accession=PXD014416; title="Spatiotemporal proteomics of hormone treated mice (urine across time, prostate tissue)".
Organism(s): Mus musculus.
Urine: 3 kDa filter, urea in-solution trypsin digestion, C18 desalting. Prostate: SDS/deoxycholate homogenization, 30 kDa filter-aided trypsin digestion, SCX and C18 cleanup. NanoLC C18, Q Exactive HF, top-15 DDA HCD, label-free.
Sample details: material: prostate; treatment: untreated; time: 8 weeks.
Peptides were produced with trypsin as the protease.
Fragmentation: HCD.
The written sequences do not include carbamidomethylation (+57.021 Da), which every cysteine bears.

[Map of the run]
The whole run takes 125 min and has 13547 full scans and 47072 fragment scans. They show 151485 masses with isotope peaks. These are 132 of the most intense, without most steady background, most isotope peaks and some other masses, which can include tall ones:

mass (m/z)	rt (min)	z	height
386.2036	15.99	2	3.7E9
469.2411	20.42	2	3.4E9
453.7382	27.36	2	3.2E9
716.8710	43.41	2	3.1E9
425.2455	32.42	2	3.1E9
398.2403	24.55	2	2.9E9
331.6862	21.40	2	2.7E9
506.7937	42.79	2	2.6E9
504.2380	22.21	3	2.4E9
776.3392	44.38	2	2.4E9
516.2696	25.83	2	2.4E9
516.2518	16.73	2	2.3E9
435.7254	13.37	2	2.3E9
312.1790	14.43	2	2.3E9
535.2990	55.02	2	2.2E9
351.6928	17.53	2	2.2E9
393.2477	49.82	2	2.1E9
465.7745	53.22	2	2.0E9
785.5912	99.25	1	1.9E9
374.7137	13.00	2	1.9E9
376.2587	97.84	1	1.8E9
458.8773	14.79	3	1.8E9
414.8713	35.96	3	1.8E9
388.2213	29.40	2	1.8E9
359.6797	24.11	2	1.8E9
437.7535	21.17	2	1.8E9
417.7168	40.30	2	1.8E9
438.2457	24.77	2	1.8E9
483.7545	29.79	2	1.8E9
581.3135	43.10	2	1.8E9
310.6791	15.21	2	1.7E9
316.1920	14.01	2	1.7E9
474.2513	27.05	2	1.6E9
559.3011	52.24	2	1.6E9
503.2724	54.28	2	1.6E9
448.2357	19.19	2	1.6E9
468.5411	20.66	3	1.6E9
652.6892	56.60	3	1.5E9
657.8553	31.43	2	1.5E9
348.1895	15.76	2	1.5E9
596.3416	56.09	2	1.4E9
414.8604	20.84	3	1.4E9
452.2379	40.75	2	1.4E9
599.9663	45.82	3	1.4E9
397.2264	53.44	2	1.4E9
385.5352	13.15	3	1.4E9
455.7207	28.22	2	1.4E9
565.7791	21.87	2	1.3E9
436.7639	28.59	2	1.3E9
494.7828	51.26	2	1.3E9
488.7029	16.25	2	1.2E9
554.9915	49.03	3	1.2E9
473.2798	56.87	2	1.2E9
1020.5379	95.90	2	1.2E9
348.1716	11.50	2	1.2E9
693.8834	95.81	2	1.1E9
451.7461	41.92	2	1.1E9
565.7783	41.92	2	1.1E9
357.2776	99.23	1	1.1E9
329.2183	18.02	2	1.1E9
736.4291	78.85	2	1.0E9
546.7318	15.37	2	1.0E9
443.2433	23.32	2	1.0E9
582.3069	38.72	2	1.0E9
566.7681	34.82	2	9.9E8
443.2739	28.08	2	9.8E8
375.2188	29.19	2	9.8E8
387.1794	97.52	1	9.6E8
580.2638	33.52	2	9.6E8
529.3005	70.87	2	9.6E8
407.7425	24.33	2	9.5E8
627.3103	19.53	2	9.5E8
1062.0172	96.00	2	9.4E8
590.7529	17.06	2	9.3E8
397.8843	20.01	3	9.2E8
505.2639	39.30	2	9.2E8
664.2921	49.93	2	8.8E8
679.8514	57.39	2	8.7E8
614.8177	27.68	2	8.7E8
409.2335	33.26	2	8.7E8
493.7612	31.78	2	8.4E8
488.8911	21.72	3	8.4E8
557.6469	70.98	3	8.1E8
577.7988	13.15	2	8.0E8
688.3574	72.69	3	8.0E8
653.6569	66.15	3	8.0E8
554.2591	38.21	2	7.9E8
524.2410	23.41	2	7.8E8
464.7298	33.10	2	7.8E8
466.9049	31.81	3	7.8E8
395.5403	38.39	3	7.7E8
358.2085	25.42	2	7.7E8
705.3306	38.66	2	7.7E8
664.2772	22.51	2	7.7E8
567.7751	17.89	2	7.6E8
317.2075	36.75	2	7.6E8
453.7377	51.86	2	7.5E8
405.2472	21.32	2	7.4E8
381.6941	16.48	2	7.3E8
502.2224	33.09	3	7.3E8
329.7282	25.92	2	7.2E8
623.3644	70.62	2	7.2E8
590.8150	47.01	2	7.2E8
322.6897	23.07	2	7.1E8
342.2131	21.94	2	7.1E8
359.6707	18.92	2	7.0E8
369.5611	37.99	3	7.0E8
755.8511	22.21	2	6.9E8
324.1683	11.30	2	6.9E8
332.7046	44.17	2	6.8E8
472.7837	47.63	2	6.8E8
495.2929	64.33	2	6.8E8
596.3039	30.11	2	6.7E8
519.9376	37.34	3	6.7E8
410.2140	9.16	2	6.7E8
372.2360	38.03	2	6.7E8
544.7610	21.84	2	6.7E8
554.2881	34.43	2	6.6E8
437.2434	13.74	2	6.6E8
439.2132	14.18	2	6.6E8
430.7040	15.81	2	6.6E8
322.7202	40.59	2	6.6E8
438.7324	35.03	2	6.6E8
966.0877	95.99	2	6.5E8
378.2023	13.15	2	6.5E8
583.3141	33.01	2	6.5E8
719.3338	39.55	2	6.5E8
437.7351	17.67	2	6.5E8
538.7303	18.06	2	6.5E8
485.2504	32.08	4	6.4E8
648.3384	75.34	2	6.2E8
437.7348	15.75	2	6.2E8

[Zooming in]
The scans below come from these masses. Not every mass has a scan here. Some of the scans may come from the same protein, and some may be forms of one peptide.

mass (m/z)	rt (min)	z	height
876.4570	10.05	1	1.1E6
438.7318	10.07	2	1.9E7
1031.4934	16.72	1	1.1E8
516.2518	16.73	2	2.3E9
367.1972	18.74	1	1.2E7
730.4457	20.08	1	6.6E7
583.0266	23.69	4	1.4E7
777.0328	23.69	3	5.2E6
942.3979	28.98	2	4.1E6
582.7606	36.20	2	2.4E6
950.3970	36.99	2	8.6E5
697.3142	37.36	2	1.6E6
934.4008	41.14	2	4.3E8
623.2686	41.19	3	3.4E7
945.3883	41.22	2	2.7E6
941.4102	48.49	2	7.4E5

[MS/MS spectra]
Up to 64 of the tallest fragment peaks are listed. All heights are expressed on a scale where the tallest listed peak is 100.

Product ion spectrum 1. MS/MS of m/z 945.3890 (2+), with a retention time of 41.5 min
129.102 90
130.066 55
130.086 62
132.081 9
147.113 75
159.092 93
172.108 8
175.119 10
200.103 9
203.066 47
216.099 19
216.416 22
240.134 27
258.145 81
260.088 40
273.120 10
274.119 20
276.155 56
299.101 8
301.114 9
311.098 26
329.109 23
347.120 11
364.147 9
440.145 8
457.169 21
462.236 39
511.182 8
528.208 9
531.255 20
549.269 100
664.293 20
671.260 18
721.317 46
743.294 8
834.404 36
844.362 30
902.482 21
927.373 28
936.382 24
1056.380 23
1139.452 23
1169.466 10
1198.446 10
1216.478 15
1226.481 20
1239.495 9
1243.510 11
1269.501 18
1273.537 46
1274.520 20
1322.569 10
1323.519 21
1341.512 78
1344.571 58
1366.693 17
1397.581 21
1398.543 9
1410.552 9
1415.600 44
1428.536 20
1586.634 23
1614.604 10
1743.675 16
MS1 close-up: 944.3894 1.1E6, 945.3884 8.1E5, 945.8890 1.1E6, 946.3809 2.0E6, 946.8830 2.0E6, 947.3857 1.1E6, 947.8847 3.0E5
Peak assignments: y1-H2O (129.102), y1-NH3 (130.086), y1 (147.113), Imm-W (159.092), int(QA-CO) (172.108), int(QA) (200.103), b2 (203.066), int(SQ) (216.099), y2-H2O (258.145), b3 (260.088), int(GSQ) (273.120), int(SW) (274.119), y2 (276.155), b4-H2O (329.109), b4 (347.120), b5-H2O (457.169), y3 (462.236), b6-H2O (528.208), y4-H2O (531.255), y4 (549.269), y5 (664.293), y6 (721.317), y7 (834.404), y16++ (844.362), precursor-H2O++ (936.382), b11 (1056.380), b12 (1169.466), b13 (1226.481), y11 (1273.537), b14-H2O (1323.519), b14 (1341.512), y12 (1344.571), y13-H2O (1397.581), b15-H2O (1410.552), y13 (1415.600), b15 (1428.536), a16 (1586.634), b16 (1614.604), b17 (1743.675)
Top hit: SDGSQAASSNELGDSWEK and a sodium ion in place of a proton (+21.982 Da), position not fixed by the fragments
P(correct): 0.90
From: Mucin-2 (Fcgbpl1, E9PVG8)

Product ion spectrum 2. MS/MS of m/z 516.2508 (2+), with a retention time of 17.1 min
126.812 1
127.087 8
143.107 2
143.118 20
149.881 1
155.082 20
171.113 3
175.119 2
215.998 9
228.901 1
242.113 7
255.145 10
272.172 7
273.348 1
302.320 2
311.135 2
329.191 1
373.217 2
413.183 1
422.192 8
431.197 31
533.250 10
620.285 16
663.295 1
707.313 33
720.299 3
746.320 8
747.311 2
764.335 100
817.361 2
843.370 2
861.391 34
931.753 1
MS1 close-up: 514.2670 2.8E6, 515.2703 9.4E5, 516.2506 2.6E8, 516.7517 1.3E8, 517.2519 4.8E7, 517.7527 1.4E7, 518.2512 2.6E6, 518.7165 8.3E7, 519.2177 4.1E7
Peak assignments: int(PG-CO) (127.087), a2 (143.118), int(PG) (155.082), b2 (171.113), y1 (175.119), int(PGS) (242.113), y2-NH3 (255.145), y2 (272.172), y3 (373.217), y8-H2O++ (422.192), y8++ (431.197), y4 (533.250), y5 (620.285), y6 (707.313), y7-H2O (746.320), y7-NH3 (747.311), y7 (764.335), y8-H2O (843.370), y8 (861.391)
Top hit: AVPGSSCTPR
P(correct): 0.99
From: Mucin-2 (Fcgbpl1, E9PVG8)

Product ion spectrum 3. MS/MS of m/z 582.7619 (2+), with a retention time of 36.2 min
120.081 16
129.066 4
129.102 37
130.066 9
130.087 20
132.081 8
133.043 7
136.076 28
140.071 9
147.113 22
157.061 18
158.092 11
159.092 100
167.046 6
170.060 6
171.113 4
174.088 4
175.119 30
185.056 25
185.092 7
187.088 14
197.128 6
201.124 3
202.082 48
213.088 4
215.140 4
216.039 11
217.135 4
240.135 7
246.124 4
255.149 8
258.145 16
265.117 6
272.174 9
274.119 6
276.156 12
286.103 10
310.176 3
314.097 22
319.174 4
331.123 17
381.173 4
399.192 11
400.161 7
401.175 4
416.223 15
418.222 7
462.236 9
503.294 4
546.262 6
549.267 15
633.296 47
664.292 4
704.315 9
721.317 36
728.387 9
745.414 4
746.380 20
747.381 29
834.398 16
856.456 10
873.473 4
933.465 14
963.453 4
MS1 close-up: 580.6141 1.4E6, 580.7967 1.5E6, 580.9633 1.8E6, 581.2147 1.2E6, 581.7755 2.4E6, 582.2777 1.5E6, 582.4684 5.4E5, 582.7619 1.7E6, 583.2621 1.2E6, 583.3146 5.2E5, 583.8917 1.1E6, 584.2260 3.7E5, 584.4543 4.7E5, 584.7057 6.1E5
Relative to scan 1, this peptide measures about 725.25 Da lighter. The peaks in common include that scan's y1, y2, y3, y4, y5, y6 and y7. Shifted by that mass: scan 1's b11 to 331.123 (b3 here).
Peak assignments: y1-H2O (129.102), y1-NH3 (130.087), y1 (147.113), Imm-W (159.092), int(LG) (171.113), a2 (174.088), b2-NH3 (185.056), b2 (202.082), int(SW-CO) (246.124), y2-H2O (258.145), int(SW) (274.119), y2 (276.156), b3-NH3 (314.097), b3 (331.123), y3 (462.236), y4 (549.267), y5 (664.292), y6 (721.317), y7 (834.398)
Top hit: SNELGDSWEK
P(correct): 0.99
From: Mucin-2 (Fcgbpl1, E9PVG8)

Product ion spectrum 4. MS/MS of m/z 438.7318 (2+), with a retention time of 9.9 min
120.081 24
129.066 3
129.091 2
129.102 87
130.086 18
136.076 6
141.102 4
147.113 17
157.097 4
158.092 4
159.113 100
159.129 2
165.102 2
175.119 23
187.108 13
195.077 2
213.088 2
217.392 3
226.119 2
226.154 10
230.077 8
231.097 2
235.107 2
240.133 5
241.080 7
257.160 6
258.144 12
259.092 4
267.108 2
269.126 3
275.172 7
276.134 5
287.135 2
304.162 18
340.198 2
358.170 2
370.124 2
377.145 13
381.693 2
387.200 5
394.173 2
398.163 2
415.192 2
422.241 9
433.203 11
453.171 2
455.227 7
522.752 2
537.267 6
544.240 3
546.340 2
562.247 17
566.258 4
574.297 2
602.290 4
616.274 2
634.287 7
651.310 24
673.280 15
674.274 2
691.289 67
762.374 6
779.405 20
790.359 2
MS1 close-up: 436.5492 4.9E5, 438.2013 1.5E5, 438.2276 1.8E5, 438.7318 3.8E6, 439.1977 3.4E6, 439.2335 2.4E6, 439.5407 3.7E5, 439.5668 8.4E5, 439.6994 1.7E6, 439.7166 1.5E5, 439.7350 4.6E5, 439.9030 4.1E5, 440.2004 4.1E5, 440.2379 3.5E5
Peak assignments: Imm-F (120.081), y1-H2O (129.102), y1-NH3 (130.086), y1 (147.113), b2 (226.154), y2-H2O (257.160), y2-NH3 (258.144), y2 (275.172), b3 (340.198), int(KND) (358.170), int(NDF) (377.145), y6-NH3++ (381.693), y3 (422.241), b4 (455.227), y4 (537.267), a5 (574.297), b5 (602.290), y5-NH3 (634.287), y5 (651.310), y6-NH3 (762.374), y6 (779.405)
Top hit: PKNDFQK
P(correct): 0.99
From: Mucin-2 (Fcgbpl1, E9PVG8)

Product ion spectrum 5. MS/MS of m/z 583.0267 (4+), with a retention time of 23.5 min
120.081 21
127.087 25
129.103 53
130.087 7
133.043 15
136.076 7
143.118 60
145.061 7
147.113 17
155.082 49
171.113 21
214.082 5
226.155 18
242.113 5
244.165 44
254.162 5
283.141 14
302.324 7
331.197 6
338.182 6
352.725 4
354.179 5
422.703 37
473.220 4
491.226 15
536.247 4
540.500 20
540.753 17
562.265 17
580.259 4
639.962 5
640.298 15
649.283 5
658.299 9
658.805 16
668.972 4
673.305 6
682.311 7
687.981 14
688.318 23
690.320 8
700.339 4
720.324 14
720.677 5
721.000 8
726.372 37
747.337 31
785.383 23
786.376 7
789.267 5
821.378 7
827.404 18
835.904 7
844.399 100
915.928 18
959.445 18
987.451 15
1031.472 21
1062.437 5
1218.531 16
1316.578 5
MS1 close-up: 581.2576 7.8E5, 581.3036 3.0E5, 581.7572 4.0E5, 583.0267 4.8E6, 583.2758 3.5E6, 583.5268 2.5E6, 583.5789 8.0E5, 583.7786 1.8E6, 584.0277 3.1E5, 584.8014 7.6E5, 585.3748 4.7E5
Peak assignments: int(PG-CO) (127.087), y1-H2O (129.103), y1-NH3 (130.087), Imm-C(cam) (133.043), a2 (143.118), int(GS) (145.061), y1 (147.113), int(PG) (155.082), b2 (171.113), y2-H2O (226.155), int(PGS) (242.113), y2 (244.165), int(PR) (254.162), int(PGQ) (283.141), y3 (331.197), int(PGQA) (354.179), y8++ (422.703), y4-H2O (473.220), y4 (491.226), y20++++ (540.500), y20++++ iso1 (540.753), y5 (562.265), y17+++ (639.962), y12++ (658.805), y18+++ (668.972), y6-NH3 (673.305), y19+++ (687.981), y19+++ iso1 (688.318), y6 (690.320), y20+++ (720.324), int(PRPSCK) (726.372), y7 (747.337), y14++ (785.383), y15-NH3++ (827.404), y15++ (835.904), y8 (844.399), y16++ (915.928), y17++ (959.445), y19++ (1031.472)
Top hit: AVPGSSCTPRPSCKPGQACSPK
P(correct): 0.99
From: Mucin-2 (Fcgbpl1, E9PVG8)

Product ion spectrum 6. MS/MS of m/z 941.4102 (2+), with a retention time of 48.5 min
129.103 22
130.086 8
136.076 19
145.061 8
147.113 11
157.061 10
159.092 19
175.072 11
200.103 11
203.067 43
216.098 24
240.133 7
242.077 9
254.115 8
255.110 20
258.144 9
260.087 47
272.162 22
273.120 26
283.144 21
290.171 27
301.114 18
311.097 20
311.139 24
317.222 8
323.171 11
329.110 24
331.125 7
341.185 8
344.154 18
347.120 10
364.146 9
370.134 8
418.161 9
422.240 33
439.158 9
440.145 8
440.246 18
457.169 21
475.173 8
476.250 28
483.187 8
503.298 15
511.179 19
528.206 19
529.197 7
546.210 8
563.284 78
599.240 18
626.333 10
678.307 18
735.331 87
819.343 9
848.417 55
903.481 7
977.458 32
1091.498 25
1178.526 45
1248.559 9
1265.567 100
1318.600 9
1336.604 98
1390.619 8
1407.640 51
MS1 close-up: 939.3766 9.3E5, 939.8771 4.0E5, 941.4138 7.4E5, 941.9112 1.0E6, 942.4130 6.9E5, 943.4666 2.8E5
Compared with scan 1, the neutral mass is about 7.96 Da lighter. Shared peaks include that scan's b2, b3, b4 and y1. Moved by the same mass: scan 1's y11 to 1265.567, y12 to 1336.604, y13 to 1407.640.
Peak assignments: y1-H2O (129.103), y1-NH3 (130.086), int(GS) (145.061), y1 (147.113), Imm-W (159.092), a2 (175.072), int(QA) (200.103), b2 (203.067), int(SQ) (216.098), b3-H2O (242.077), int(GSQ-H2O) (255.110), b3 (260.087), y2-H2O (272.162), int(GSQ) (273.120), y2 (290.171), b4-H2O (329.110), int(SNE) (331.125), int(GSQA) (344.154), b4 (347.120), b5-H2O (457.169), b5 (475.173), y3 (476.250), b6-H2O (528.206), b6 (546.210), y4 (563.284), b7-H2O (599.240), y5 (678.307), y6 (735.331), y7 (848.417), y8 (977.458), y9 (1091.498), y10 (1178.526), y11 (1265.567), y12-H2O (1318.600), y12 (1336.604), y13-NH3 (1390.619), y13 (1407.640)
Top hit: SDGSQAASSNELGDSWE(+14.02)K
P(correct): 0.90
From: Mucin-2 (Fcgbpl1, E9PVG8)

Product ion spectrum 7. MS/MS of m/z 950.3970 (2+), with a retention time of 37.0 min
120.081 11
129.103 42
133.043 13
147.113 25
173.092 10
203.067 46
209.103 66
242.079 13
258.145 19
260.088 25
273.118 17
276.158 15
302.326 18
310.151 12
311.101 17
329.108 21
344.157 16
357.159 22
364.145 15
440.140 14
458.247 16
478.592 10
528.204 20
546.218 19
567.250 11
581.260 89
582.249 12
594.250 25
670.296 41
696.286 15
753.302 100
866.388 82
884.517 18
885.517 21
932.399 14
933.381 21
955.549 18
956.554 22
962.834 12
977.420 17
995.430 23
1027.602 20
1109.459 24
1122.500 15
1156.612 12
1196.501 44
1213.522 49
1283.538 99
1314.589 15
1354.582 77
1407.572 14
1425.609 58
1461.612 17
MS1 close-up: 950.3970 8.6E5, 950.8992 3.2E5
Against scan 1, this peptide measures about 10.02 Da heavier. The peaks in common include that scan's b2, b3, y1 and y2. Shifted by that mass: that scan's y11 to 1283.538, y12 to 1354.582, y13 to 1425.609.
Peak assignments: y1-H2O (129.103), y1 (147.113), b2 (203.067), b3-H2O (242.079), y2-H2O (258.145), b3 (260.088), int(GSQ) (273.118), y2 (276.158), b4-H2O (329.108), int(GSQA) (344.157), b6-H2O (528.204), b6 (546.218), y4 (581.260), y5 (696.286), y6 (753.302), y7 (866.388), y8-H2O (977.420), y8 (995.430), y9 (1109.459), y10 (1196.501), y11 (1283.538), y12 (1354.582), y13 (1425.609)
Top hit: SDGSQAASSNELGDSW(+31.99)EK
P(correct): 0.90
From: Mucin-2 (Fcgbpl1, E9PVG8)

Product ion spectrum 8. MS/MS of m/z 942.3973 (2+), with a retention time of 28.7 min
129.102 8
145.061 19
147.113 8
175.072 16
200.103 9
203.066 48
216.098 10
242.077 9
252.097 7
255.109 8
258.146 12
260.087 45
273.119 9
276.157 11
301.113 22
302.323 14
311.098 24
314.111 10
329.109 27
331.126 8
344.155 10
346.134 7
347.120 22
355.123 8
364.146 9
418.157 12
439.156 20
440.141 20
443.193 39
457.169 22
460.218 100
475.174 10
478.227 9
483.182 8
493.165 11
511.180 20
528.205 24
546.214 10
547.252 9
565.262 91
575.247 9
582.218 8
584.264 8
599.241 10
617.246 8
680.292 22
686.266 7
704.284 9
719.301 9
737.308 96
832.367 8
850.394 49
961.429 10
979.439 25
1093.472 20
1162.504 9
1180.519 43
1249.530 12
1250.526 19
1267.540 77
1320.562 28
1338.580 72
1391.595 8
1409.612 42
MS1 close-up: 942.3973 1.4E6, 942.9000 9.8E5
Relative to scan 6, the neutral mass is about 1.97 Da heavier. Shared peaks include scan 6's b2, b3, b4, b5, b6 and y1. Moved by the same mass: that scan's y3 to 478.227, y4 to 565.262, y5 to 680.292, y6 to 737.308, y7 to 850.394.
Peak assignments: y1-H2O (129.102), int(GS) (145.061), y1 (147.113), a2 (175.072), int(QA) (200.103), b2 (203.066), int(SQ) (216.098), b3-H2O (242.077), int(GSQ-H2O) (255.109), y2-H2O (258.146), b3 (260.087), int(GSQ) (273.119), y2 (276.157), b4-H2O (329.109), int(SNE) (331.126), int(GSQA) (344.155), b4 (347.120), int(SSNE) (418.157), b5-H2O (457.169), y3-H2O (460.218), b5 (475.174), y3 (478.227), b6-H2O (528.205), b6 (546.214), y9++ (547.252), y4 (565.262), b7-H2O (599.241), b7 (617.246), y5 (680.292), b8-H2O (686.266), b8 (704.284), y6-H2O (719.301), y6 (737.308), y7-H2O (832.367), y7 (850.394), y8-H2O (961.429), y8 (979.439), y9 (1093.472), y10-H2O (1162.504), y10 (1180.519), y11-H2O (1249.530), y11-NH3 (1250.526), y11 (1267.540), y12-H2O (1320.562), y12 (1338.580), y13-H2O (1391.595), y13 (1409.612)
Top hit: SDGSQAASSNELGDSW(+15.99)EK
P(correct): 0.90
From: Mucin-2 (Fcgbpl1, E9PVG8)

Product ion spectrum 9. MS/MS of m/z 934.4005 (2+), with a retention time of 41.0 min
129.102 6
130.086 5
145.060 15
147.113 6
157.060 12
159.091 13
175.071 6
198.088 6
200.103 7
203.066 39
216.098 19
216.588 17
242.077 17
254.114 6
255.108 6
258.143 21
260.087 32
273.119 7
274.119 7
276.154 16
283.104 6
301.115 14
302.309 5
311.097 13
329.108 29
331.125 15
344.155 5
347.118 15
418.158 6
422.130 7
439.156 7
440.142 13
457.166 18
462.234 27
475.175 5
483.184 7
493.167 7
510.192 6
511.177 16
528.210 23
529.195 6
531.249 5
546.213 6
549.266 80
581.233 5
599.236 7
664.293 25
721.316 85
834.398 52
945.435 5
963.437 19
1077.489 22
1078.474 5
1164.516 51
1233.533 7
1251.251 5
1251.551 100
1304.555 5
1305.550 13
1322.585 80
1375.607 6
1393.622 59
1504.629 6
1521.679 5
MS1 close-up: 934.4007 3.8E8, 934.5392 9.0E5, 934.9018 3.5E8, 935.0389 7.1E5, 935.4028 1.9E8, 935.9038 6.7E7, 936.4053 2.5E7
Compared with scan 6, this peptide measures about 14.02 Da lighter. Recurring here: that scan's b2, b3, b4, b5, b6 and y1. Moved by the same mass: scan 6's y2 to 276.154, y3 to 462.234, y4 to 549.266, y5 to 664.293, y6 to 721.316.
Peak assignments: y1-H2O (129.102), y1-NH3 (130.086), int(GS) (145.060), y1 (147.113), Imm-W (159.091), a2 (175.071), int(SQ-H2O) (198.088), int(QA) (200.103), b2 (203.066), int(SQ) (216.098), b3-H2O (242.077), int(GSQ-H2O) (255.108), y2-H2O (258.143), b3 (260.087), int(GSQ) (273.119), int(SW) (274.119), y2 (276.154), b4-H2O (329.108), int(SNE) (331.125), int(GSQA) (344.155), b4 (347.118), int(SSNE) (418.158), b5-H2O (457.166), y3 (462.234), b5 (475.175), b6 (546.213), y4 (549.266), b7-H2O (599.236), y5 (664.293), y6 (721.316), y7 (834.398), y8-H2O (945.435), y8 (963.437), y9 (1077.489), y10 (1164.516), y11-H2O (1233.533), y11 (1251.551), y12-NH3 (1305.550), y12 (1322.585), y13-H2O (1375.607), y13 (1393.622), y14 (1521.679)
Top hit: SDGSQAASSNELGDSWEK
P(correct): 0.99
From: Mucin-2 (Fcgbpl1, E9PVG8)

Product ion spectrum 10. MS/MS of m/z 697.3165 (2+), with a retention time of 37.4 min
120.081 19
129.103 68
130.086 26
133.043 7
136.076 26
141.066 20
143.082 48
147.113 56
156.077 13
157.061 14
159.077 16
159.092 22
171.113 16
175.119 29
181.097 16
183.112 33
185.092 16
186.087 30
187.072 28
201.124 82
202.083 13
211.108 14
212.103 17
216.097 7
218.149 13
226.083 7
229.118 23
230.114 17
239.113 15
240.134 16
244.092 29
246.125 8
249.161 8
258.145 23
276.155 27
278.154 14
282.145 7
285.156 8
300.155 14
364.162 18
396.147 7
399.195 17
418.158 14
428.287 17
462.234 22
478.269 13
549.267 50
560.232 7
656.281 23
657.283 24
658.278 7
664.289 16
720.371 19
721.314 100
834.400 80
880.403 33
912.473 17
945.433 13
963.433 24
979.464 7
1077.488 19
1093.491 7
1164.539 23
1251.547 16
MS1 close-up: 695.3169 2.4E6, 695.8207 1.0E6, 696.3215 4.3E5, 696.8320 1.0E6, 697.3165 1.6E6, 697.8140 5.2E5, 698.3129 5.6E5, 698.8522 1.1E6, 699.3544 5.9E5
Relative to scan 3, the neutral mass is about 229.11 Da heavier. Recurring here: that scan's y1, y2, y3, y4, y5, y6 and y7. Moved by the same mass: that scan's b3 to 560.232 (b6 here).
Peak assignments: y1-H2O (129.103), y1-NH3 (130.086), int(AS-H2O) (141.066), b2 (143.082), y1 (147.113), int(AS) (159.077), Imm-W (159.092), int(LG) (171.113), int(SN) (202.083), b3-H2O (212.103), int(NE-CO) (216.097), int(NE-H2O) (226.083), b3 (230.114), int(NE) (244.092), y2-H2O (258.145), y2 (276.155), int(ELG-H2O) (282.145), int(ELG) (300.155), int(SSNE) (418.158), y3 (462.234), y4 (549.267), b6 (560.232), b7-NH3 (656.281), y5 (664.289), y6 (721.314), y7 (834.400), y8-H2O (945.433), y8 (963.433), y9 (1077.488), y11 (1251.547)
Top hit: AASSNELGDSWEK
P(correct): 0.99
From: Mucin-2 (Fcgbpl1, E9PVG8)

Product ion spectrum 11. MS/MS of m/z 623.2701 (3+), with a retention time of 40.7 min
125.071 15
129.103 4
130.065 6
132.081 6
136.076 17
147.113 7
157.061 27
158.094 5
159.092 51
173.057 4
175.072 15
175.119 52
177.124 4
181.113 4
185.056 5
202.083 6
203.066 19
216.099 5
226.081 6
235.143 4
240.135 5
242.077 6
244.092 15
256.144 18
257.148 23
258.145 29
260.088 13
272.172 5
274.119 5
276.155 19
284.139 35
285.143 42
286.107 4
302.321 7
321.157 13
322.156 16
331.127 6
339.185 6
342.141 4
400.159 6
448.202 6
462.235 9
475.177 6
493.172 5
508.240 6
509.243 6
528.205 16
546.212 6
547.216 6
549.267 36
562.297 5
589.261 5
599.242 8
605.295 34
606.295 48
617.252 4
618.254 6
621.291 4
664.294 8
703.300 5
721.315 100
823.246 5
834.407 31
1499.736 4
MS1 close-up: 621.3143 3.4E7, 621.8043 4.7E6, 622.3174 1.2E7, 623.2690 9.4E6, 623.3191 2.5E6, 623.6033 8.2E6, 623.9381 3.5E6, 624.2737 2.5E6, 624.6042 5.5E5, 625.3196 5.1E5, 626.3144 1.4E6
Same neutral mass as scan 9, in a different charge state and at about the same time. Shared peaks include scan 9's b6, y1, y2, y3, y4, y5, y6 and y7.
Peak assignments: y1-H2O (129.103), y1 (147.113), Imm-W (159.092), int(DG) (173.057), a2 (175.072), b2-H2O (185.056), int(SN) (202.083), b2 (203.066), int(SQ) (216.099), int(NE-H2O) (226.081), b3-H2O (242.077), int(NE) (244.092), y2-H2O (258.145), b3 (260.088), int(SW) (274.119), y2 (276.155), int(SNE) (331.127), y3 (462.235), b5 (475.177), b6-H2O (528.205), b6 (546.212), y4 (549.267), a7 (589.261), b7-H2O (599.242), b7 (617.252), y5 (664.294), y6-H2O (703.300), y6 (721.315), y7 (834.407)
Top hit: SDGSQAASSNELGDSWEK
P(correct): 0.99
From: Mucin-2 (Fcgbpl1, E9PVG8)

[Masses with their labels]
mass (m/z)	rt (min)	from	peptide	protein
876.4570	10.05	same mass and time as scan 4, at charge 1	PKNDFQK	Fcgbpl1
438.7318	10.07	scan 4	PKNDFQK	Fcgbpl1
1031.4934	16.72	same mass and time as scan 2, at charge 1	AVPGSSCTPR	Fcgbpl1
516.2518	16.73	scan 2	AVPGSSCTPR	Fcgbpl1
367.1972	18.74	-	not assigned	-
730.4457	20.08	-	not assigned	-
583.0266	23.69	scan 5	AVPGSSCTPRPSCKPGQACSPK	Fcgbpl1
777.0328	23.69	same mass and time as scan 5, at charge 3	AVPGSSCTPRPSCKPGQACSPK	Fcgbpl1
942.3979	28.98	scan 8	SDGSQAASSNELGDSW(+15.99)EK	Fcgbpl1
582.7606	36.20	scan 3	SNELGDSWEK	Fcgbpl1
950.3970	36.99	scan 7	SDGSQAASSNELGDSW(+31.99)EK	Fcgbpl1
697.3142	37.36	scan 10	AASSNELGDSWEK	Fcgbpl1
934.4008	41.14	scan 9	SDGSQAASSNELGDSWEK	Fcgbpl1
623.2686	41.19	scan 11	SDGSQAASSNELGDSWEK	Fcgbpl1
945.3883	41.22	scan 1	SDGSQAASSNELGDSWEK with a sodium ion in place of a proton (+21.982 Da) (unlocalised)	Fcgbpl1
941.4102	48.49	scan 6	SDGSQAASSNELGDSWE(+14.02)K	Fcgbpl1

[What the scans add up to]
- Scans 1, 2, 3, 4, 5, 6, 7, 8, 9, 10 and 11: 6 peptides of Mucin-2 (Fcgbpl1, E9PVG8). These scans cover residues 979-1025 of its 2581 residues.